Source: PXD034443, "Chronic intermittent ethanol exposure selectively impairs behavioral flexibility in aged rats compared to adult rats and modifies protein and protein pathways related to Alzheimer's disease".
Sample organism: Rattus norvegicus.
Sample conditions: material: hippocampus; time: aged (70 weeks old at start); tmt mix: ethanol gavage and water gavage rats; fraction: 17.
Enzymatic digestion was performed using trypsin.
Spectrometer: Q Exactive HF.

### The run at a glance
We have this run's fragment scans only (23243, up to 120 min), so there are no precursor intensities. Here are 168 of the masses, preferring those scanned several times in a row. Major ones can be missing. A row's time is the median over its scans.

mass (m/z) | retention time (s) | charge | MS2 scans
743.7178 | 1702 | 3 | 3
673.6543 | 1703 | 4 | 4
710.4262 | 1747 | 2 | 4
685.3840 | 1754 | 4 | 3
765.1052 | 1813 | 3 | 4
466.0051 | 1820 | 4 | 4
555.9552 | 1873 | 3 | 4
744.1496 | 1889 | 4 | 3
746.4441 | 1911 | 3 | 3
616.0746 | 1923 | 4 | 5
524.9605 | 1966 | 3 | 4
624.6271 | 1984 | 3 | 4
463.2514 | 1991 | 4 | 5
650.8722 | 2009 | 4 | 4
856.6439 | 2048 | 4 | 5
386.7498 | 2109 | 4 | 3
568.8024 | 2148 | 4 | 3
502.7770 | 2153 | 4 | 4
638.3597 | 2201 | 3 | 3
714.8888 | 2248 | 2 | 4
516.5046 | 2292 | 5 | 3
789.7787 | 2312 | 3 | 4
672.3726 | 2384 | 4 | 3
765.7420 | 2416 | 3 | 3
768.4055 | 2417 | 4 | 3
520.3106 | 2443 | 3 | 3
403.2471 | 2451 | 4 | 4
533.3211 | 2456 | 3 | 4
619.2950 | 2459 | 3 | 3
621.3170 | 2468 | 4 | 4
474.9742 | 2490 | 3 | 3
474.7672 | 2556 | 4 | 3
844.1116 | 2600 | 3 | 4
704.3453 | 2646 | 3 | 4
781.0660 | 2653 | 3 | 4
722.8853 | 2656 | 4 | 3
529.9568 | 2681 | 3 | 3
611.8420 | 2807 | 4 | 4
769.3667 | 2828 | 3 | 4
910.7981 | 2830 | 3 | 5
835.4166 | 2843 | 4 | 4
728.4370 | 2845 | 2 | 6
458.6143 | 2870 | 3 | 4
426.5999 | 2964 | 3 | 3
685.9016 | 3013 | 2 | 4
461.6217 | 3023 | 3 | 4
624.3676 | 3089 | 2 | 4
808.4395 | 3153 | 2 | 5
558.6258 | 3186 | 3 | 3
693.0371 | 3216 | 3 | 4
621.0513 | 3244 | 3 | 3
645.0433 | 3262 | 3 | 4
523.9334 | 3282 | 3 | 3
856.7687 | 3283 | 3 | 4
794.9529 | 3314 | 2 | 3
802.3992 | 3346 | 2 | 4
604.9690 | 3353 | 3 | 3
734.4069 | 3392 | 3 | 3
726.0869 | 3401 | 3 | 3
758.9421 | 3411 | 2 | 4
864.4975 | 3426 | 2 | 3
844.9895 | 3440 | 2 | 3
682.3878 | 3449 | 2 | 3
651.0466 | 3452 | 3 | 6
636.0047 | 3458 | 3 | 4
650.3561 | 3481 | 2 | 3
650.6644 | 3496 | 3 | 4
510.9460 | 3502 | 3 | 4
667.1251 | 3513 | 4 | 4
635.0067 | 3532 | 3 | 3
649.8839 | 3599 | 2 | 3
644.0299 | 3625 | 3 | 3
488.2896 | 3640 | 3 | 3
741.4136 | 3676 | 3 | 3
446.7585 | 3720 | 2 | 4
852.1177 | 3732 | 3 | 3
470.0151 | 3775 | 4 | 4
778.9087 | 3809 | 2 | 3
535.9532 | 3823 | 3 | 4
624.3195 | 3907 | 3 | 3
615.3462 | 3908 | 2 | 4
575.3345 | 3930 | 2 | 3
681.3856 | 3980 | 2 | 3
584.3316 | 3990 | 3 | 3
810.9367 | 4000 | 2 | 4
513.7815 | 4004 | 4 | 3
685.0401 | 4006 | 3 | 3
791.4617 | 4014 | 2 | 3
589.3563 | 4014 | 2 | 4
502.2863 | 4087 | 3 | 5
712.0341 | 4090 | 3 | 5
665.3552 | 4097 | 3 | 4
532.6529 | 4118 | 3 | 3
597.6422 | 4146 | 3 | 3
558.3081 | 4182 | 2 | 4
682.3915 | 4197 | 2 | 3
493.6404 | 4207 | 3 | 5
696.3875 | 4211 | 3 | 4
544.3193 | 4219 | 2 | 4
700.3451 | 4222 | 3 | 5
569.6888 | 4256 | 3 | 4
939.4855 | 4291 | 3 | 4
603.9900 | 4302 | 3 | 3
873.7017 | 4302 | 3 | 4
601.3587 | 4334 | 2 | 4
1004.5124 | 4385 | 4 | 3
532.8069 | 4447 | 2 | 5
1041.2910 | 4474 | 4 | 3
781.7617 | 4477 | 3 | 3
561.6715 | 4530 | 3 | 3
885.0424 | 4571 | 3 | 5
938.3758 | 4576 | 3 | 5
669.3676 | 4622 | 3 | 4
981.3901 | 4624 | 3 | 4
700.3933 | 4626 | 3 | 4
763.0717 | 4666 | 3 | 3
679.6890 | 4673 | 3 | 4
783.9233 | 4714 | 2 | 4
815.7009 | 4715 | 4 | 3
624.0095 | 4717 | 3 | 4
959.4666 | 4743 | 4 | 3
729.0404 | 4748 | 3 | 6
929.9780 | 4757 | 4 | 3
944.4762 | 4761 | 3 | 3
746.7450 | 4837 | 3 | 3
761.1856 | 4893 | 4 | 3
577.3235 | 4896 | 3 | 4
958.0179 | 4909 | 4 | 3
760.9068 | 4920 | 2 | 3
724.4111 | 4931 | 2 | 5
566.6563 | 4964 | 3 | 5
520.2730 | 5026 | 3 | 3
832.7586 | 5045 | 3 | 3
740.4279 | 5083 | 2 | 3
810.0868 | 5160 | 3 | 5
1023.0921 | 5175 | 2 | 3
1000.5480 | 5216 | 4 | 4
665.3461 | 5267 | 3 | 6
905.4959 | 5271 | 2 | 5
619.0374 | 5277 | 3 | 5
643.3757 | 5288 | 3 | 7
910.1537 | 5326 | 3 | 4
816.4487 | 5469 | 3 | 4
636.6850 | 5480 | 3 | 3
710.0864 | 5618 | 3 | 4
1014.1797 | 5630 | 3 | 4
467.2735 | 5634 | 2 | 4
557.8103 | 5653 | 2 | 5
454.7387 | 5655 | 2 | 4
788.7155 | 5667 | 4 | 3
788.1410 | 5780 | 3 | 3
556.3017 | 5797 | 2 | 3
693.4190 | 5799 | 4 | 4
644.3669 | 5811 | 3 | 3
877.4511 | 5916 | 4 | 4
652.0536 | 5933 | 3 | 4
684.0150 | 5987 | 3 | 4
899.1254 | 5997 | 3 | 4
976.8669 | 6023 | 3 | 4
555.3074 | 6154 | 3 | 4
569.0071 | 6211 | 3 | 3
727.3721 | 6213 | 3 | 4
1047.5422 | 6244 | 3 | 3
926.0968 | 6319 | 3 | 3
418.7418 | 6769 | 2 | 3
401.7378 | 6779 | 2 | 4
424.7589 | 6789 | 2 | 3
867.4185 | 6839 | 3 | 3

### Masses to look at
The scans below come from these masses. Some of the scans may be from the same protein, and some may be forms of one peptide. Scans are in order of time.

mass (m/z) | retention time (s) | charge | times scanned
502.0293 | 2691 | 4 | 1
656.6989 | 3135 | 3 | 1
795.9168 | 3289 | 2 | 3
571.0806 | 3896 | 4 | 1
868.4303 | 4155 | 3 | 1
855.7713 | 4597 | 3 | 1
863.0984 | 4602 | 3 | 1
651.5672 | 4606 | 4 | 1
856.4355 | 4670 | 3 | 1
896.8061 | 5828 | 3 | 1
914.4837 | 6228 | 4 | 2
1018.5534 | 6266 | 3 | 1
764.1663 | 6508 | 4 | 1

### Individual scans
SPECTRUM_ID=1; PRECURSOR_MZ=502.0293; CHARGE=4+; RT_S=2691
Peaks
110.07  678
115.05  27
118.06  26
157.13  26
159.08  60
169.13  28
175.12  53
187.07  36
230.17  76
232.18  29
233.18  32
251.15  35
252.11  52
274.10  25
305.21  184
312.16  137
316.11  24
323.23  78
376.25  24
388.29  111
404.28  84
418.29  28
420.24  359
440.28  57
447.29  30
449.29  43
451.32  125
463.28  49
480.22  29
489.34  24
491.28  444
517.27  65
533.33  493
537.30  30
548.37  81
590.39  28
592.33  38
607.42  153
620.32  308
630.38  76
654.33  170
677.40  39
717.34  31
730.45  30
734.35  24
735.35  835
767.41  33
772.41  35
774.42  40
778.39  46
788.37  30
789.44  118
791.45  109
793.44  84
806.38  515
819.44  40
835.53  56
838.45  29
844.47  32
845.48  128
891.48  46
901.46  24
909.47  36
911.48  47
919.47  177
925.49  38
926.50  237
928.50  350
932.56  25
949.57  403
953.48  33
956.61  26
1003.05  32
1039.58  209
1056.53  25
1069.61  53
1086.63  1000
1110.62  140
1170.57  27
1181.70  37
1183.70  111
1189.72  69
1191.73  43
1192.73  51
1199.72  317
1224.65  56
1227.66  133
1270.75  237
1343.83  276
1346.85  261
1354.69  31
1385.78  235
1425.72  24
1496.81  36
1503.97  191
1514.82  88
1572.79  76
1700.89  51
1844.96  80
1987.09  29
Identified fragments: y1 +K[TMTpro] at 451.32, y2 +R at 607.42, y4 +LD at 835.53, y5 +N at 949.57, y6 +H at 1086.63, y7 +L at 1199.72, y8 +A at 1270.75, y9 +D at 1385.78, y10 +E at 1514.82, y11++ +A at 793.44, b1 +[TMTpro]-D at 420.24, b2 +A at 491.28, b3 +E at 620.32, b4 +D at 735.35, b5 +A at 806.38, b6 +L at 919.47, b7 +H at 1056.53, b8 +N at 1170.57, y2-NH3 at 590.39, y5-NH3 at 932.56, y6-NH3 at 1069.61, y7-H2O at 1181.70, y10-H2O at 1496.81, b4-H2O at 717.34, b5-H2O at 788.37, b6-H2O at 901.46, a2 at 463.28, a3 at 592.33, a5 at 778.39, a6 at 891.48, prec++ at 1003.05, internal DA-CO at 159.08, internal DA at 187.07, internal LH at 251.15, internal HN at 252.11, internal AED at 316.11, internal HNLD at 480.22, Imm-H at 110.07, cleaved tag at 305.21
Putative IDs: {"[TMTpro]-DAEDALHNLDRK[TMTpro]": 0.99}

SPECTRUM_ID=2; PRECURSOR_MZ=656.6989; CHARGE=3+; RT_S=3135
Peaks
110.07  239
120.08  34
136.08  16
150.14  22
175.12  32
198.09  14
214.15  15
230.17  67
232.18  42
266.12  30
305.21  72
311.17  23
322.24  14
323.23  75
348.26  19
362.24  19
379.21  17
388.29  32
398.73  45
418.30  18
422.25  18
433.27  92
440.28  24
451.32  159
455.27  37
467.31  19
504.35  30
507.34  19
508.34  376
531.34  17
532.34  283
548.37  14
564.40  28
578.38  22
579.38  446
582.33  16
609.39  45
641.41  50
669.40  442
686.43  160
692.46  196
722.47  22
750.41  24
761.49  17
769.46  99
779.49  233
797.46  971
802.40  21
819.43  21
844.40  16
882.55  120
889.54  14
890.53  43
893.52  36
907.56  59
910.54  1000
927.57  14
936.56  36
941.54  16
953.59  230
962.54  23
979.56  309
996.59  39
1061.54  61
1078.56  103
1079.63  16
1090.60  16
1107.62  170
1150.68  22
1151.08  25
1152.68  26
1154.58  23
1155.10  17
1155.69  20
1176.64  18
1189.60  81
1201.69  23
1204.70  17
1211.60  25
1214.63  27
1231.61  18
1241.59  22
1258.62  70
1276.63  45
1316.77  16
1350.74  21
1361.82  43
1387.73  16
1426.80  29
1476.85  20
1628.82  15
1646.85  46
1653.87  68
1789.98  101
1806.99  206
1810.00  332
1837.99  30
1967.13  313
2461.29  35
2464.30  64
Identified fragments: y1 +K[TMTpro] at 451.32, y2 +G at 508.34, y3 +A at 579.38, y4 +L at 692.46, y5 +S at 779.49, y6 +Q at 907.56, b1 +[TMTpro]-G at 362.24, b2 +A at 433.27, b3 +V at 532.34, b4 +H at 669.40, b5 +Q at 797.46, b6 +L at 910.54, b7 +C[Trioxidation] at 1061.54, b8 +Q at 1189.60, b9 +S at 1276.63, y5-H2O at 761.49, y6-H2O at 889.54, y6-NH3 at 890.53, b6-NH3 at 893.52, b9-H2O at 1258.62, a3 at 504.35, a4 at 641.41, a5 at 769.46, a6 at 882.55, internal HQ at 266.12, internal HQL at 379.21, Imm-H at 110.07, cleaved tag at 305.21
Putative IDs: {"[TMTpro]-GAVHQLC[Trioxidation]QSLAGK[TMTpro]": 0.90}

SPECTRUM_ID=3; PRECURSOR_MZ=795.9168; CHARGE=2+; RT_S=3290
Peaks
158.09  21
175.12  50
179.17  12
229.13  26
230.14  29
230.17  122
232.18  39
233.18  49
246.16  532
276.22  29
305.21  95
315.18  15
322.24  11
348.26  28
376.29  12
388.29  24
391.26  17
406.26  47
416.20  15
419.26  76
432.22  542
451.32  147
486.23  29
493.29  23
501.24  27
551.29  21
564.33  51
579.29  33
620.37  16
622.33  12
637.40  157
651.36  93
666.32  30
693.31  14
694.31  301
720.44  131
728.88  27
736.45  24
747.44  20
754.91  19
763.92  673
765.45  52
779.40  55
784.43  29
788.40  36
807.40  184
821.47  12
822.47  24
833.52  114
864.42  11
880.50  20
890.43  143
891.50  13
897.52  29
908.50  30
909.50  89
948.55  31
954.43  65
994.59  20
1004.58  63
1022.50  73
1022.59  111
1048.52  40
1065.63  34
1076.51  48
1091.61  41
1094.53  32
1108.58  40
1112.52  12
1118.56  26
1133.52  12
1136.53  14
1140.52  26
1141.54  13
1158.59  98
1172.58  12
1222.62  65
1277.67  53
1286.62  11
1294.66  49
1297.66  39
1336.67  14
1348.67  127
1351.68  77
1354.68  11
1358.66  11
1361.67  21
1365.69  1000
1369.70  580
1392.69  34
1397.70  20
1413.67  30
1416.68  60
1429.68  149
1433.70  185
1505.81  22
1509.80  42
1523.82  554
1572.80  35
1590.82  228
Identified fragments: y1 +K[TMTpro] at 451.32, y2 +W at 637.40, y3 +M[Oxidation] at 784.43, y4 +L at 897.52, y6 +C[Carbamidomethyl]D at 1172.58, b1 +[TMTpro]-N at 419.26, b2 +C[Carbamidomethyl] at 579.29, b3 +D at 694.31, b4 +L at 807.40, b5 +M[Oxidation] at 954.43, b6 +W at 1140.52, y2-NH3 at 620.37, y3-CH4SO at 720.44, y4-CH4SO at 833.52, y5-CH4SO at 948.55, y6-CH4SO at 1108.58, b5-CH4SO at 890.43, b6-CH4SO at 1076.51, a1 at 391.26, a2 at 551.29, a3 at 666.32, a4 at 779.40, a6 at 1112.52, prec-CH4SO++ at 763.92, prec at 1590.82, cleaved tag at 305.21
Putative IDs: {"[TMTpro]-NC[Carbamidomethyl]DLM[Oxidation]WK[TMTpro]": 0.90}

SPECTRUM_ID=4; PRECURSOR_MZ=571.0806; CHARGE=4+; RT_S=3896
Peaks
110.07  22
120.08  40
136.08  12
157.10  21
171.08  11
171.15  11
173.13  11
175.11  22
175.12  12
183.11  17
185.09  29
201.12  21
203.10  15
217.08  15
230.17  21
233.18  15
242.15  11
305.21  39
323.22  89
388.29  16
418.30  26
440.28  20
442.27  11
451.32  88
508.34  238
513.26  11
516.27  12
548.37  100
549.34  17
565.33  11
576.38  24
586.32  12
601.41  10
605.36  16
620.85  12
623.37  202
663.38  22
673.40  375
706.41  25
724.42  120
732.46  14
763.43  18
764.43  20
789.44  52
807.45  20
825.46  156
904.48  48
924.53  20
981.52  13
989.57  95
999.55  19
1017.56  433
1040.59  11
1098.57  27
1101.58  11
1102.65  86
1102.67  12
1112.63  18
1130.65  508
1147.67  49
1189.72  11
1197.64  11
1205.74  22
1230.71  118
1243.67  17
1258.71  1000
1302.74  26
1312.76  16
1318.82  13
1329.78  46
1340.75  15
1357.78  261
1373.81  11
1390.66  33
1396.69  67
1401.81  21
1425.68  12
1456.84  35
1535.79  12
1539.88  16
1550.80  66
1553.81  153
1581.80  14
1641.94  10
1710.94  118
Identified fragments: y1 +K[TMTpro] at 451.32, y2 +G at 508.34, y3 +D at 623.37, y4 +T at 724.42, y5 +T at 825.46, y6 +V at 924.53, b3 +[TMTpro]-RPN[Deamidated] at 673.40, b6 +SGS at 904.48, b7 +L at 1017.56, b8 +I at 1130.65, b9 +Q at 1258.71, b10 +V at 1357.78, b11 +V at 1456.84, y3-H2O at 605.36, y4-H2O at 706.41, y5-H2O at 807.45, b7-H2O at 999.55, b8-H2O at 1112.63, b9-H2O++ at 620.85, b10-NH3 at 1340.75, b12-H2O at 1539.88, a7 at 989.57, a8 at 1102.65, a9 at 1230.71, a10 at 1329.78, internal SL-CO at 173.13, internal TT-CO at 175.11, internal SL-H2O at 183.11, internal TT-H2O at 185.09, internal SL at 201.12, internal TT at 203.10, internal TD at 217.08, internal IQ at 242.15, cleaved tag at 305.21
Putative IDs: {"[TMTpro]-RPN[Deamidated]SGSLIQVVTTDGK[TMTpro]": 0.98}

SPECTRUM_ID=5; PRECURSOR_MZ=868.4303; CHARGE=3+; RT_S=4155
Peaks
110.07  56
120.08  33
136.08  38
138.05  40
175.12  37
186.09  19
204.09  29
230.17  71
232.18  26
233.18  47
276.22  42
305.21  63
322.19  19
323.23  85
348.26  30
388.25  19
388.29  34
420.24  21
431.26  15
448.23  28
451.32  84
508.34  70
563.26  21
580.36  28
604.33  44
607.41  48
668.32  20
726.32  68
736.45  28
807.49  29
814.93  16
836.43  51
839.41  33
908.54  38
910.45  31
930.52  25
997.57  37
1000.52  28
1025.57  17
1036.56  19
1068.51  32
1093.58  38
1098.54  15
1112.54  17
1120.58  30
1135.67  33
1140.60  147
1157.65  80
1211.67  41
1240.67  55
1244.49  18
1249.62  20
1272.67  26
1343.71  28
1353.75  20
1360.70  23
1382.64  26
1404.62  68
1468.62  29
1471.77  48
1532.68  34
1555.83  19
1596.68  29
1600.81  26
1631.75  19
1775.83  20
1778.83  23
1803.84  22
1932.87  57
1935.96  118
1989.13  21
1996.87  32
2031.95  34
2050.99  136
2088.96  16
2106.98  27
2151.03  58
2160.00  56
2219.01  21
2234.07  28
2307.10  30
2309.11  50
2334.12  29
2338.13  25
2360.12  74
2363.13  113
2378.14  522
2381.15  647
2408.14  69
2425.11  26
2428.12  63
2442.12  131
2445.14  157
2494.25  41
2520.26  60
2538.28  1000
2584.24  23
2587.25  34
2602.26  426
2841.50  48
Identified fragments: y1 +K[TMTpro] at 451.32, y2 +G at 508.34, y3 +V at 607.41, y4 +E at 736.45, y5 +A at 807.49, y6 +T at 908.54, y8 +QV at 1135.67, y9 +D[Cation:Na] at 1272.67, y10 +A at 1343.71, y11 +Q at 1471.77, y12 +E at 1600.81, y15 +SFT at 1935.96, y16 +D at 2050.99, b3 +[TMTpro]-M[Oxidation]TD at 668.32, b10 at 1468.62, b11 +Q at 1596.68, b15 at 1996.87, b3-CH4SO at 604.33, b7-CH4SO at 1068.51, b10-CH4SO at 1404.62, b11-CH4SO at 1532.68, b12-CH4SO at 1631.75, b14-CH4SO at 1803.84, b15-CH4SO at 1932.87, b16-CH4SO at 2031.95, b17-CH4SO at 2088.96, Imm-F at 120.08, cleaved tag at 305.21
Putative IDs: {"[TMTpro]-M[Oxidation]TDSFTEQADQVTAEVGK[TMTpro] with a sodium ion in place of a proton (+21.982 Da) (unlocalised)": 0.40}

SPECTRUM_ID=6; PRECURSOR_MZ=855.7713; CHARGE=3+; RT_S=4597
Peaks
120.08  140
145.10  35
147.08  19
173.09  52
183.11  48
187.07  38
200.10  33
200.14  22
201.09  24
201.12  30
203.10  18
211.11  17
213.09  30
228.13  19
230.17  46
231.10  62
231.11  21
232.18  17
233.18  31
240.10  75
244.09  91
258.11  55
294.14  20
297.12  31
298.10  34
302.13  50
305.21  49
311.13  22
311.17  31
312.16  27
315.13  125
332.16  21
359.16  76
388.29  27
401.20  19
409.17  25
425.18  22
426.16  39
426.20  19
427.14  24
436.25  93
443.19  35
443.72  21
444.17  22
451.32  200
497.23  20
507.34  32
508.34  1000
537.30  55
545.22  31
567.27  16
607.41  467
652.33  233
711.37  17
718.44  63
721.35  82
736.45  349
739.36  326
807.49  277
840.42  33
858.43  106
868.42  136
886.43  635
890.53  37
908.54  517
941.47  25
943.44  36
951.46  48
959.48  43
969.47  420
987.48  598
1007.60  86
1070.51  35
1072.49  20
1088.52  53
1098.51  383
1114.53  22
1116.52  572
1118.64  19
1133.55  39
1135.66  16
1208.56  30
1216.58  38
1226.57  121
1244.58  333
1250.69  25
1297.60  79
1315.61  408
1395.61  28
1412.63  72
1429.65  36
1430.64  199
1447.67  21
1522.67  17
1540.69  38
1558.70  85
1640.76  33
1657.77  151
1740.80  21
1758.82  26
Identified fragments: y1 +K[TMTpro] at 451.32, y2 +G at 508.34, y3 +V at 607.41, y4 +E at 736.45, y5 +A at 807.49, y6 +T at 908.54, y7 +V at 1007.60, y8 +Q at 1135.66, y9 +D at 1250.69, b1 +[TMTpro]-M at 436.25, b2 +T at 537.30, b3 +D at 652.33, b4 +S at 739.36, b5 +F at 886.43, b6 +T at 987.48, b7 +E at 1116.52, b8 +Q at 1244.58, b9 +A at 1315.61, b10 +D at 1430.64, b11 +Q at 1558.70, b12 +V at 1657.77, b13 +T at 1758.82, y4-H2O at 718.44, y6-H2O at 890.53, y8-NH3 at 1118.64, b4-H2O at 721.35, b5-H2O at 868.42, b6-H2O at 969.47, b7-H2O at 1098.51, b8-H2O at 1226.57, b9-H2O at 1297.60, b10-H2O at 1412.63, b11-H2O at 1540.69, b12-NH3 at 1640.76, b13-H2O at 1740.80, a4 at 711.37, a5 at 858.43, a6 at 959.48, a7 at 1088.52, a8 at 1216.58, internal TA-CO at 145.10, internal TA at 173.09, internal VT-H2O at 183.11, internal AD at 187.07, internal QA at 200.10, internal QV-CO at 200.14, internal AE at 201.09, internal VT at 201.12, internal TE-CO at 203.10, internal TE-H2O at 213.09, internal QV at 228.13, internal TE at 231.10, internal EQ-H2O at 240.10, internal DQ at 244.09, internal EQ at 258.11, internal TAE at 302.13, internal QAD at 315.13, internal TEQ at 359.16, internal VTAE at 401.20, internal QADQ at 443.19, internal EQAD at 444.17, Imm-F at 120.08, cleaved tag at 305.21
Putative IDs: {"[TMTpro]-MTDSFTEQADQVTAEVGK[TMTpro]": 0.99}

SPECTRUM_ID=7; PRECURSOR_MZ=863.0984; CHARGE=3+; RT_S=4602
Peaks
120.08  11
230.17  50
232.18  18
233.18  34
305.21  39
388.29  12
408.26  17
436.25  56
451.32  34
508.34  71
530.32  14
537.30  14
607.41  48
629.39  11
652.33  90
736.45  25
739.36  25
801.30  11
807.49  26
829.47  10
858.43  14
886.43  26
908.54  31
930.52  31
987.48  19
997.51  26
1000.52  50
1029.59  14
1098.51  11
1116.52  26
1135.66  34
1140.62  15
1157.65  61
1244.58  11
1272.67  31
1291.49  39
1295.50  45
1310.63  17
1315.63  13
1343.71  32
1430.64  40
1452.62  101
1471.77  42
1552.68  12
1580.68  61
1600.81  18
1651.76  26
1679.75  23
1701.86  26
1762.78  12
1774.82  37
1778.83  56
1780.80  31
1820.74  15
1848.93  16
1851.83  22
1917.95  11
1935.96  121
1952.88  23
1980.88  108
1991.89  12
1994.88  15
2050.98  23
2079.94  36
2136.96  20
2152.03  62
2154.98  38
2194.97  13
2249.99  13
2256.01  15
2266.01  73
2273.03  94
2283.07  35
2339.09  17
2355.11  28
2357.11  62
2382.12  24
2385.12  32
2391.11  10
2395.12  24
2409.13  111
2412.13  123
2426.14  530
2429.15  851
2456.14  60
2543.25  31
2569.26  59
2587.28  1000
Compared with scan 6, the neutral mass is about 21.98 Da heavier. Recurring here: that scan's b8, y1, y2, y3, y4, y5, y6 and y8. Moved by the same mass: that scan's b10 to 1452.62, b11 to 1580.68, b12 to 1679.75, b13 to 1780.80, y9 to 1272.67.
Identified fragments: y1 +K[TMTpro] at 451.32, y2 +G at 508.34, y3 +V at 607.41, y4 +E at 736.45, y5 +A at 807.49, y6 +T at 908.54, y8 +QV at 1135.66, y9 +D[Cation:Na] at 1272.67, y10 +A at 1343.71, y11 +Q at 1471.77, y12 +E at 1600.81, y13 +T at 1701.86, y14 +F at 1848.93, y15 +S at 1935.96, y16 +D at 2050.98, y17 +T at 2152.03, b1 +[TMTpro]-M at 436.25, b2 +T at 537.30, b3 +D at 652.33, b4 +S at 739.36, b5 +F at 886.43, b6 +T at 987.48, b7 +E at 1116.52, b8 +Q at 1244.58, b10 +AD[Cation:Na] at 1452.62, b11 +Q at 1580.68, b12 +V at 1679.75, b13 +T at 1780.80, b14 +A at 1851.83, b15 +E at 1980.88, b16 +V at 2079.94, b17 +G at 2136.96, y15-H2O at 1917.95, b7-H2O at 1098.51, b13-H2O at 1762.78, a1 at 408.26, a5 at 858.43, a11 at 1552.68, a12 at 1651.76, a15 at 1952.88, prec at 2587.28, Imm-F at 120.08, cleaved tag at 305.21
Putative IDs: {"[TMTpro]-MTDSFTEQADQVTAEVGK[TMTpro] plus a sodium ion in place of a proton (+21.982 Da), site not determined": 0.90}

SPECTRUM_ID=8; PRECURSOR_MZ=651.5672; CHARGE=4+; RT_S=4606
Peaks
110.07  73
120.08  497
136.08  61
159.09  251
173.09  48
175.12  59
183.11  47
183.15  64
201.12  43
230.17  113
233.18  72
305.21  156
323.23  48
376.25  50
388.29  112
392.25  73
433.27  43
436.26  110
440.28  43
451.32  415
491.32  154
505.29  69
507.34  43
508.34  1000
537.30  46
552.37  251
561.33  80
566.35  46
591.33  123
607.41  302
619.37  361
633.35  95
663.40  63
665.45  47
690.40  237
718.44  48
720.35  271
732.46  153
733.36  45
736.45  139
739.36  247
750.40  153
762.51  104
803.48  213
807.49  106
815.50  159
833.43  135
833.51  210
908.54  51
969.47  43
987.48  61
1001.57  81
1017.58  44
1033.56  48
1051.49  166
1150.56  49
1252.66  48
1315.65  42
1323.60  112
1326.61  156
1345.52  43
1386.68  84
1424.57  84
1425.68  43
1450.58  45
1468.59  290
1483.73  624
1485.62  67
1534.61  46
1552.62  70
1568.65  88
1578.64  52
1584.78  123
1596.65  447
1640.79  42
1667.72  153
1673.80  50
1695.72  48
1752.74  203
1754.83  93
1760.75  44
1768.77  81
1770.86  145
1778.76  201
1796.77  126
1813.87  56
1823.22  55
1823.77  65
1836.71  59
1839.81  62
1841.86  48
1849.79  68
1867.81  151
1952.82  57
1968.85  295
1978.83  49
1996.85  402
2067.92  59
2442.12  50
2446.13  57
Relative to scan 6, this peptide measures about 37.95 Da heavier. Shared peaks include scan 6's b4, b6, y1, y2, y3, y4, y5 and y6. Shifted by that mass: that scan's b10 to 1468.59, b11 to 1596.65, b12 to 1695.72, b13 to 1796.77.
Identified fragments: y1 +K[TMTpro] at 451.32, y2 +G at 508.34, y3 +V at 607.41, y4 +E at 736.45, y5 +A at 807.49, y6 +T at 908.54, b1 +[TMTpro]-M at 436.26, b2 +T at 537.30, b4 +DS at 739.36, b6 +FT at 987.48, b10 at 1468.59, b11 +Q at 1596.65, b12 +V at 1695.72, b13 +T at 1796.77, b14 +A at 1867.81, b15 +E at 1996.85, y2-NH3 at 491.32, y4-H2O at 718.44, b6-H2O at 969.47, b10-H2O at 1450.58, b11-H2O at 1578.64, b13-H2O at 1778.76, b14-H2O at 1849.79, b15-H2O at 1978.83, a11 at 1568.65, a12 at 1667.72, a13 at 1768.77, a14 at 1839.81, a15 at 1968.85, Imm-F at 120.08, cleaved tag at 305.21
Putative IDs: {"[TMTpro]-MTDSFTEQADQVTAEVGK[TMTpro] plus a calcium ion in place of two protons (+37.947 Da), site not determined": 0.90}

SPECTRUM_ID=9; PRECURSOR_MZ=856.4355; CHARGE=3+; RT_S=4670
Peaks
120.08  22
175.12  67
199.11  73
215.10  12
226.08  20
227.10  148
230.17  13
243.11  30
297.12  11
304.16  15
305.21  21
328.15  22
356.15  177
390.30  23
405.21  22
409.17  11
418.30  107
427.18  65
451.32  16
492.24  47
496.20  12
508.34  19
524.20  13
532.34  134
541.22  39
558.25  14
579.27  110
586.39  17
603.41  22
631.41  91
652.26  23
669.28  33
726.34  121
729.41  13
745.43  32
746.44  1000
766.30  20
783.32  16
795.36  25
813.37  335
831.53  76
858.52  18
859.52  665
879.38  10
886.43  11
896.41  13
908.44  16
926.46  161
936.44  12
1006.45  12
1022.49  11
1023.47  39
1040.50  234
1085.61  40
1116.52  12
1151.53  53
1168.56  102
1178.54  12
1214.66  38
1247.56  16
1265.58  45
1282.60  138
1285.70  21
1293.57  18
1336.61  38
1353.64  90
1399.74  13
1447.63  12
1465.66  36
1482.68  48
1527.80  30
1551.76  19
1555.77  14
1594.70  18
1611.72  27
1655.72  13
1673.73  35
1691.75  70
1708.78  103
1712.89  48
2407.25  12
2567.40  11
Identified fragments: y1 +R at 175.12, y2 +E at 304.16, y3 +T at 405.21, y4 +S at 492.24, y5 +S at 579.27, y6 +F at 726.34, y7 +S at 813.37, y8 +L at 926.46, y9 +N at 1040.50, y10 +Q at 1168.56, y11 +N at 1282.60, y12 +A at 1353.64, y13 +E at 1482.68, y14 +E at 1611.72, y15 +P at 1708.78, b1 +[TMTpro]-I at 418.30, b2 +N at 532.34, b3 +V at 631.41, b4 +D at 746.44, b5 +I at 859.52, b7 +PE at 1085.61, b8 +E at 1214.66, b9 +A at 1285.70, b10 +N at 1399.74, b11 +Q at 1527.80, y7-H2O at 795.36, y8-H2O at 908.44, y9-H2O at 1022.49, y9-NH3 at 1023.47, y10-NH3 at 1151.53, y11-NH3 at 1265.58, y12-NH3 at 1336.61, y13-NH3 at 1465.66, y14-NH3 at 1594.70, y15-NH3 at 1691.75, b4-NH3 at 729.41, a1 at 390.30, a3 at 603.41, a5 at 831.53, internal PE-CO at 199.11, internal VD at 215.10, internal PE at 227.10, internal NQ at 243.11, internal PEE at 356.15, internal SFSS at 409.17, internal PEEA at 427.18, internal PEEAN at 541.22, internal PEEANQ at 669.28, Imm-F at 120.08, cleaved tag at 305.21
Putative IDs: {"[TMTpro]-INVDIPEEANQNLSFSSTER": 0.99}

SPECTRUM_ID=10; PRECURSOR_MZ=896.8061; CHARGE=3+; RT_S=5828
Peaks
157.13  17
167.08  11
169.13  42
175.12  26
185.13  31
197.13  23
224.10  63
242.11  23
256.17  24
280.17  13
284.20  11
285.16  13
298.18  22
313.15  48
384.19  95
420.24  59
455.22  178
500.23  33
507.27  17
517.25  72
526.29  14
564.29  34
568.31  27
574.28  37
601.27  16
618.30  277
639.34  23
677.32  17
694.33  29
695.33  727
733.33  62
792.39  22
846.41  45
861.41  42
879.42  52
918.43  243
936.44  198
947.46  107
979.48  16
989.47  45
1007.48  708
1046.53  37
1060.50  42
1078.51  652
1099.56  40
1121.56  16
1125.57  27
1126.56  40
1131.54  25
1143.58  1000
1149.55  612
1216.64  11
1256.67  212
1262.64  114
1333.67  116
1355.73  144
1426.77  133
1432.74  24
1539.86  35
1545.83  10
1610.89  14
Identified fragments: y1 +R at 175.12, y4 +PMN at 517.25, y5 +T at 618.30, y6 +D at 733.33, y7 +L at 846.41, y8 +T at 947.46, y9 +V at 1046.53, y10 +P at 1143.58, y11 +L at 1256.67, y12 +V at 1355.73, y13 +A at 1426.77, y14 +I at 1539.86, y15 +A at 1610.89, b1 +[TMTpro]-N[Deamidated] at 420.24, b2 +S at 507.27, b3 +G at 564.29, b4 +M at 695.33, b5 +P at 792.39, b6 +S at 879.42, b7 +G at 936.44, b8 +A at 1007.48, b9 +A at 1078.51, b10 +A at 1149.55, b11 +I at 1262.64, b12 +A at 1333.67, b13 +V at 1432.74, b14 +L at 1545.83, y4-NH3 at 500.23, y5-NH3 at 601.27, y10-H2O at 1125.57, y10-NH3 at 1126.56, b4-H2O at 677.32, b6-H2O at 861.41, b7-H2O at 918.43, b8-H2O at 989.47, b9-H2O at 1060.50, b10-H2O at 1131.54, a8 at 979.48, a10 at 1121.56, internal AI-CO at 157.13, internal PV-CO at 169.13, internal AI at 185.13, internal PV at 197.13, internal PSG-H2O at 224.10, internal PSG at 242.11, internal AAI at 256.17, internal PVT-H2O at 280.17, internal IAV at 284.20, internal PVT at 298.18, internal PSGA at 313.15, internal PSGAA at 384.19, internal PSGAAA at 455.22, internal PVTLD at 526.29
Putative IDs: {"[TMTpro]-N[Deamidated]SGMPSGAAAIAVLPVTLDTPMNR": 0.99}

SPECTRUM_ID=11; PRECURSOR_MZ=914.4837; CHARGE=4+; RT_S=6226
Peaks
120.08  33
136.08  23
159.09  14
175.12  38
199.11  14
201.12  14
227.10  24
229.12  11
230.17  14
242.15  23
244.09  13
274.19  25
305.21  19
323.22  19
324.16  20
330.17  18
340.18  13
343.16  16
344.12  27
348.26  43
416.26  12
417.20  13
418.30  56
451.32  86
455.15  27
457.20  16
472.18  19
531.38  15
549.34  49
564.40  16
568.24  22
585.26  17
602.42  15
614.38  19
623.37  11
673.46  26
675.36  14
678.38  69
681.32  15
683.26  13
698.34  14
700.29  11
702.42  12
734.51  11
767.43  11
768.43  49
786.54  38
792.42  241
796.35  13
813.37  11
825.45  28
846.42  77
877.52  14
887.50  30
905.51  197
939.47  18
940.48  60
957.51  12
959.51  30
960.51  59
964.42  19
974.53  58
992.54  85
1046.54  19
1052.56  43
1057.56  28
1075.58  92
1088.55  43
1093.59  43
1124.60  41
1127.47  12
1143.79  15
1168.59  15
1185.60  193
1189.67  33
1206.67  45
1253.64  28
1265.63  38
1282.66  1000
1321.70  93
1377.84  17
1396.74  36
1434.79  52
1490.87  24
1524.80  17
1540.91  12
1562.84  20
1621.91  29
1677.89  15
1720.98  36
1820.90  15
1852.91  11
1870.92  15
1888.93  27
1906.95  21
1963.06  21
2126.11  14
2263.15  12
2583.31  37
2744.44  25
Identified fragments: y1 +R at 175.12, y3 +QL at 416.26, y5 +C[Carbamidomethyl]V at 675.36, y7 +GN at 846.42, y8 +L at 959.51, y9 +E at 1088.55, y10 +P at 1185.60, y11 +P at 1282.66, b1 +[TMTpro]-L at 418.30, b2 +M at 549.34, b3 +E at 678.38, b4 +N at 792.42, b5 +L at 905.51, b6 +S at 992.54, b7 +T at 1093.59, b8 +L at 1206.67, b9 +D at 1321.70, b10 +L at 1434.79, b11 +Q at 1562.84, y10-NH3 at 1168.59, y11-NH3 at 1265.63, b5-H2O at 887.50, b6-H2O at 974.53, b7-H2O at 1075.58, b14-NH3 at 1888.93, a5 at 877.52, internal PE-CO at 199.11, internal LS at 201.12, internal PE at 227.10, internal LD at 229.12, internal LQ at 242.15, internal EN at 244.09, internal PPE at 324.16, internal TLD at 330.17, internal NDL at 343.16, internal NND at 344.12, internal STLD at 417.20, internal NNDL at 457.20, internal QNND at 472.18, cleaved tag at 305.21
Putative IDs: {"[TMTpro]-LMENLSTLDLQNNDLLQIPPELGNC[Carbamidomethyl]VQLR": 0.99}

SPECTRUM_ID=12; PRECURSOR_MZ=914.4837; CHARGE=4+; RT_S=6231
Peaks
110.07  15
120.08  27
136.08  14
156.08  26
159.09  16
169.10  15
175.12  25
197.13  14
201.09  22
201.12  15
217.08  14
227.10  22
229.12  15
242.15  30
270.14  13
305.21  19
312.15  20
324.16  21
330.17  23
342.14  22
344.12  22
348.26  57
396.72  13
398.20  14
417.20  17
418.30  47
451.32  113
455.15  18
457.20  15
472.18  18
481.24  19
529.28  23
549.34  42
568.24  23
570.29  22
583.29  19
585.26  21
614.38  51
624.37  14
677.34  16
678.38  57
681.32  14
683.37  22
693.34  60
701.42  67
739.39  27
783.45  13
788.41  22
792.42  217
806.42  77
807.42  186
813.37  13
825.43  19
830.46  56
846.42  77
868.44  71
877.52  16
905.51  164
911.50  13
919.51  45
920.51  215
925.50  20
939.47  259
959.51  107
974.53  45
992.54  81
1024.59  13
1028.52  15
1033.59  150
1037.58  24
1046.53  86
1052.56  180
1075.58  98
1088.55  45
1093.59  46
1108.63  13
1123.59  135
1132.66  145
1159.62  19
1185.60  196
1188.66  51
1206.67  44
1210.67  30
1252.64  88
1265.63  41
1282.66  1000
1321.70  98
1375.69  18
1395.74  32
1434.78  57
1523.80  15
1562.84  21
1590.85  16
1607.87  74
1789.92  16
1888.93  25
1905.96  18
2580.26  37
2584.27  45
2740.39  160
The same precursor as scan 11 and at about the same time. Shared peaks include scan 11's b10, b11, y1, y7, y8, y9, y10 and y11.
Identified fragments: y1 +R at 175.12, y7 at 846.42, y8 +L at 959.51, y9 +E at 1088.55, y10 +P at 1185.60, y11 +P at 1282.66, y12 +I at 1395.74, y13 +Q at 1523.80, b1 +[TMTpro]-L at 418.30, b2 +M at 549.34, b3 +E at 678.38, b4 +N at 792.42, b5 +L at 905.51, b6 +S at 992.54, b7 +T at 1093.59, b8 +L at 1206.67, b9 +D at 1321.70, b10 +L at 1434.78, b11 +Q at 1562.84, b14 +NND at 1905.96, y11-NH3 at 1265.63, b6-H2O at 974.53, b7-H2O at 1075.58, b8-H2O at 1188.66, b14-NH3 at 1888.93, a5 at 877.52, internal LS at 201.12, internal PE at 227.10, internal LD at 229.12, internal LQ at 242.15, internal TLD-H2O at 312.15, internal PPE at 324.16, internal TLD at 330.17, internal NND at 344.12, internal STLD at 417.20, internal NNDL at 457.20, internal QNND at 472.18, cleaved tag at 305.21
Putative IDs: {"[TMTpro]-LMENLSTLDLQNNDLLQIPPELGNC[Carbamidomethyl]VQLR": 0.99}

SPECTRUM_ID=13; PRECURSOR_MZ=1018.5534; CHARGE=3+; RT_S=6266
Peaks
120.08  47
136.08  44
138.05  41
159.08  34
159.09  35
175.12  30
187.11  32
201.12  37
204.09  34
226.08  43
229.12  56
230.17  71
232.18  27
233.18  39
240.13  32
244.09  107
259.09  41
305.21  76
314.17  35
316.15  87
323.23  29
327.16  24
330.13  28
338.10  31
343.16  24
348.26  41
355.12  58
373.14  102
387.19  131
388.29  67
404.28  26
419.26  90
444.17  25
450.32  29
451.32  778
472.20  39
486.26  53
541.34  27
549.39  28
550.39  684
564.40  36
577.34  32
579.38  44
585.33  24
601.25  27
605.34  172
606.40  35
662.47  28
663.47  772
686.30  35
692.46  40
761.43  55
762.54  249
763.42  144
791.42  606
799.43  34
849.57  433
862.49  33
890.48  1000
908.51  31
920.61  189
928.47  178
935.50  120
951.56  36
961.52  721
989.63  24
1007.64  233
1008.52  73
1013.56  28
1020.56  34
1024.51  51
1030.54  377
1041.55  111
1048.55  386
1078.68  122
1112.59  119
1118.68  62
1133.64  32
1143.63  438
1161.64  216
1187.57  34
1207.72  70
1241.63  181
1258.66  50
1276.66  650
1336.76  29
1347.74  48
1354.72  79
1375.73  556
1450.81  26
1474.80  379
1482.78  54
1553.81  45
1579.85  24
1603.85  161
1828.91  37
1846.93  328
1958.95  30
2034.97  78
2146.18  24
Identified fragments: y1 +K[TMTpro] at 451.32, y2 +V at 550.39, y3 +I at 663.47, y4 +V at 762.54, y5 +S at 849.57, y6 +A at 920.61, y7 +S at 1007.64, y8 +A at 1078.68, y9 +E at 1207.72, y10 +E at 1336.76, y11 +N at 1450.81, y12 +E at 1579.85, b1 +[TMTpro]-N at 419.26, b2 +W at 605.34, b3 +W at 791.42, b4 +V at 890.48, b5 +A at 961.52, b6 +S at 1048.55, b7 +I at 1161.64, b8 +D at 1276.66, b9 +V at 1375.73, b10 +V at 1474.80, b11 +E at 1603.85, b13 +NE at 1846.93, y7-H2O at 989.63, b6-H2O at 1030.54, b7-H2O at 1143.63, b8-H2O at 1258.66, b13-H2O at 1828.91, b14-NH3 at 1958.95, a2 at 577.34, a3 at 763.42, a4 at 862.49, a6 at 1020.56, a7 at 1133.64, a9 at 1347.74, internal AS at 159.08, internal SV at 187.11, internal SI at 201.12, internal EN-H2O at 226.08, internal ID at 229.12, internal EN at 244.09, internal EE at 259.09, internal DVV at 314.17, internal SID at 316.15, internal EEA at 330.13, internal VEN at 343.16, internal ENE-H2O at 355.12, internal ENE at 373.14, internal ASID at 387.19, internal NEEA at 444.17, internal VENE at 472.20, Imm-W at 159.09, cleaved tag at 305.21
Putative IDs: {"[TMTpro]-NWWVASIDVVENEEASASVIVK[TMTpro]": 0.99}

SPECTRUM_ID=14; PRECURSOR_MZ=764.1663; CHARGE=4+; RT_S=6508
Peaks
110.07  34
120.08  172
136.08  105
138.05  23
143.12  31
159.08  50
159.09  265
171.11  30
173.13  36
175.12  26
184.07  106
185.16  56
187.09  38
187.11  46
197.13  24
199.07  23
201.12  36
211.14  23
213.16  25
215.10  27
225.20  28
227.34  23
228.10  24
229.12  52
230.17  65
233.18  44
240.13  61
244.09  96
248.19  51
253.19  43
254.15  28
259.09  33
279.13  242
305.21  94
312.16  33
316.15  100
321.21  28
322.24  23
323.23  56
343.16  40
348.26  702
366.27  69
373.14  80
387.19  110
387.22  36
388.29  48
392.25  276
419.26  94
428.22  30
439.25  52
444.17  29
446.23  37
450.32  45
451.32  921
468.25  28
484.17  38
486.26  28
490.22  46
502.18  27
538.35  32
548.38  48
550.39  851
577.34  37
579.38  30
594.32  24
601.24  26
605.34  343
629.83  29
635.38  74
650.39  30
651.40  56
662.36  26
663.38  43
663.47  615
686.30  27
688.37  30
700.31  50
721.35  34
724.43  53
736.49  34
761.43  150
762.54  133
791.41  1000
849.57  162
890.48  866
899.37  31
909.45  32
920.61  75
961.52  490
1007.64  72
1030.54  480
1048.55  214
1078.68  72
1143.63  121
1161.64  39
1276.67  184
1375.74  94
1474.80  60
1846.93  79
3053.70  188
Same neutral mass as scan 13, in a different charge state, but 4 min later. Shared peaks include that scan's y1, y2, y3, y4, y5, y6, y7 and y8.
Identified fragments: y1 +K[TMTpro] at 451.32, y2 +V at 550.39, y3 +I at 663.47, y4 +V at 762.54, y5 +S at 849.57, y6 +A at 920.61, y7 +S at 1007.64, y8 +A at 1078.68, b1 +[TMTpro]-N at 419.26, b2 +W at 605.34, b3 +W at 791.41, b4 +V at 890.48, b5 +A at 961.52, b6 +S at 1048.55, b7 +I at 1161.64, b8 +D at 1276.67, b9 +V at 1375.74, b10 +V at 1474.80, b13 +ENE at 1846.93, b6-H2O at 1030.54, b7-H2O at 1143.63, a2 at 577.34, internal VA-CO at 143.12, internal AS at 159.08, internal VA at 171.11, internal SI-CO at 173.13, internal VI-CO at 185.16, internal SV at 187.11, internal SI at 201.12, internal VI at 213.16, internal DV at 215.10, internal ID at 229.12, internal EN at 244.09, internal EE at 259.09, internal SID at 316.15, internal VEN at 343.16, internal ENE at 373.14, internal ASID at 387.19, internal NEEA at 444.17, internal ENEE at 502.18, Imm-W at 159.09, cleaved tag at 305.21
Putative IDs: {"[TMTpro]-NWWVASIDVVENEEASASVIVK[TMTpro]": 0.99}

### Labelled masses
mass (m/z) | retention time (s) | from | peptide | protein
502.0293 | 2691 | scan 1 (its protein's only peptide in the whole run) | [TMTpro]-DAEDALHNLDRK[TMTpro] | Srsf10 (rests on one peptide)
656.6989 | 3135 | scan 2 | [TMTpro]-GAVHQLC[Trioxidation]QSLAGK[TMTpro] | Qdpr
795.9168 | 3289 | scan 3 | [TMTpro]-NC[Carbamidomethyl]DLM[Oxidation]WK[TMTpro] | Qdpr
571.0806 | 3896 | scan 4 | [TMTpro]-RPN[Deamidated]SGSLIQVVTTDGK[TMTpro] | Qdpr
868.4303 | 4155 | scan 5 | [TMTpro]-M[Oxidation]TDSFTEQADQVTAEVGK[TMTpro] + a sodium ion in place of a proton (+21.982 Da) (site open) (only a guess) | Qdpr, if the peptide is right
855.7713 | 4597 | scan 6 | [TMTpro]-MTDSFTEQADQVTAEVGK[TMTpro] | Qdpr
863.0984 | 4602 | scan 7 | [TMTpro]-MTDSFTEQADQVTAEVGK[TMTpro] with a sodium ion in place of a proton (+21.982 Da) (unlocalised) | Qdpr
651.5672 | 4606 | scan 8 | [TMTpro]-MTDSFTEQADQVTAEVGK[TMTpro] + a calcium ion in place of two protons (+37.947 Da) (site open) | Qdpr
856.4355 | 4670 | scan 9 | [TMTpro]-INVDIPEEANQNLSFSSTER | Lrrc40
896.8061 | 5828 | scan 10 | [TMTpro]-N[Deamidated]SGMPSGAAAIAVLPVTLDTPMNR | Qdpr
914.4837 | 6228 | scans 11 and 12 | [TMTpro]-LMENLSTLDLQNNDLLQIPPELGNC[Carbamidomethyl]VQLR | Lrrc40
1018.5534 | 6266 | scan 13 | [TMTpro]-NWWVASIDVVENEEASASVIVK[TMTpro] | Qdpr
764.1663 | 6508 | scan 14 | [TMTpro]-NWWVASIDVVENEEASASVIVK[TMTpro] | Qdpr

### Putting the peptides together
- Scans 2, 3, 4, 6, 7, 8, 10, 13 and 14: 6 peptides of Dihydropteridine reductase (Qdpr, P11348). These scans cover residues 31-70, 100-106, 152-188 and 218-233 of its 241 residues. Scan 5 may belong here too.
- Scans 9, 11 and 12: 2 peptides of Leucine rich repeat containing 40 (Lrrc40, A0A8I6GL58). These scans cover residues 58-77 and 540-568 of its 602 residues.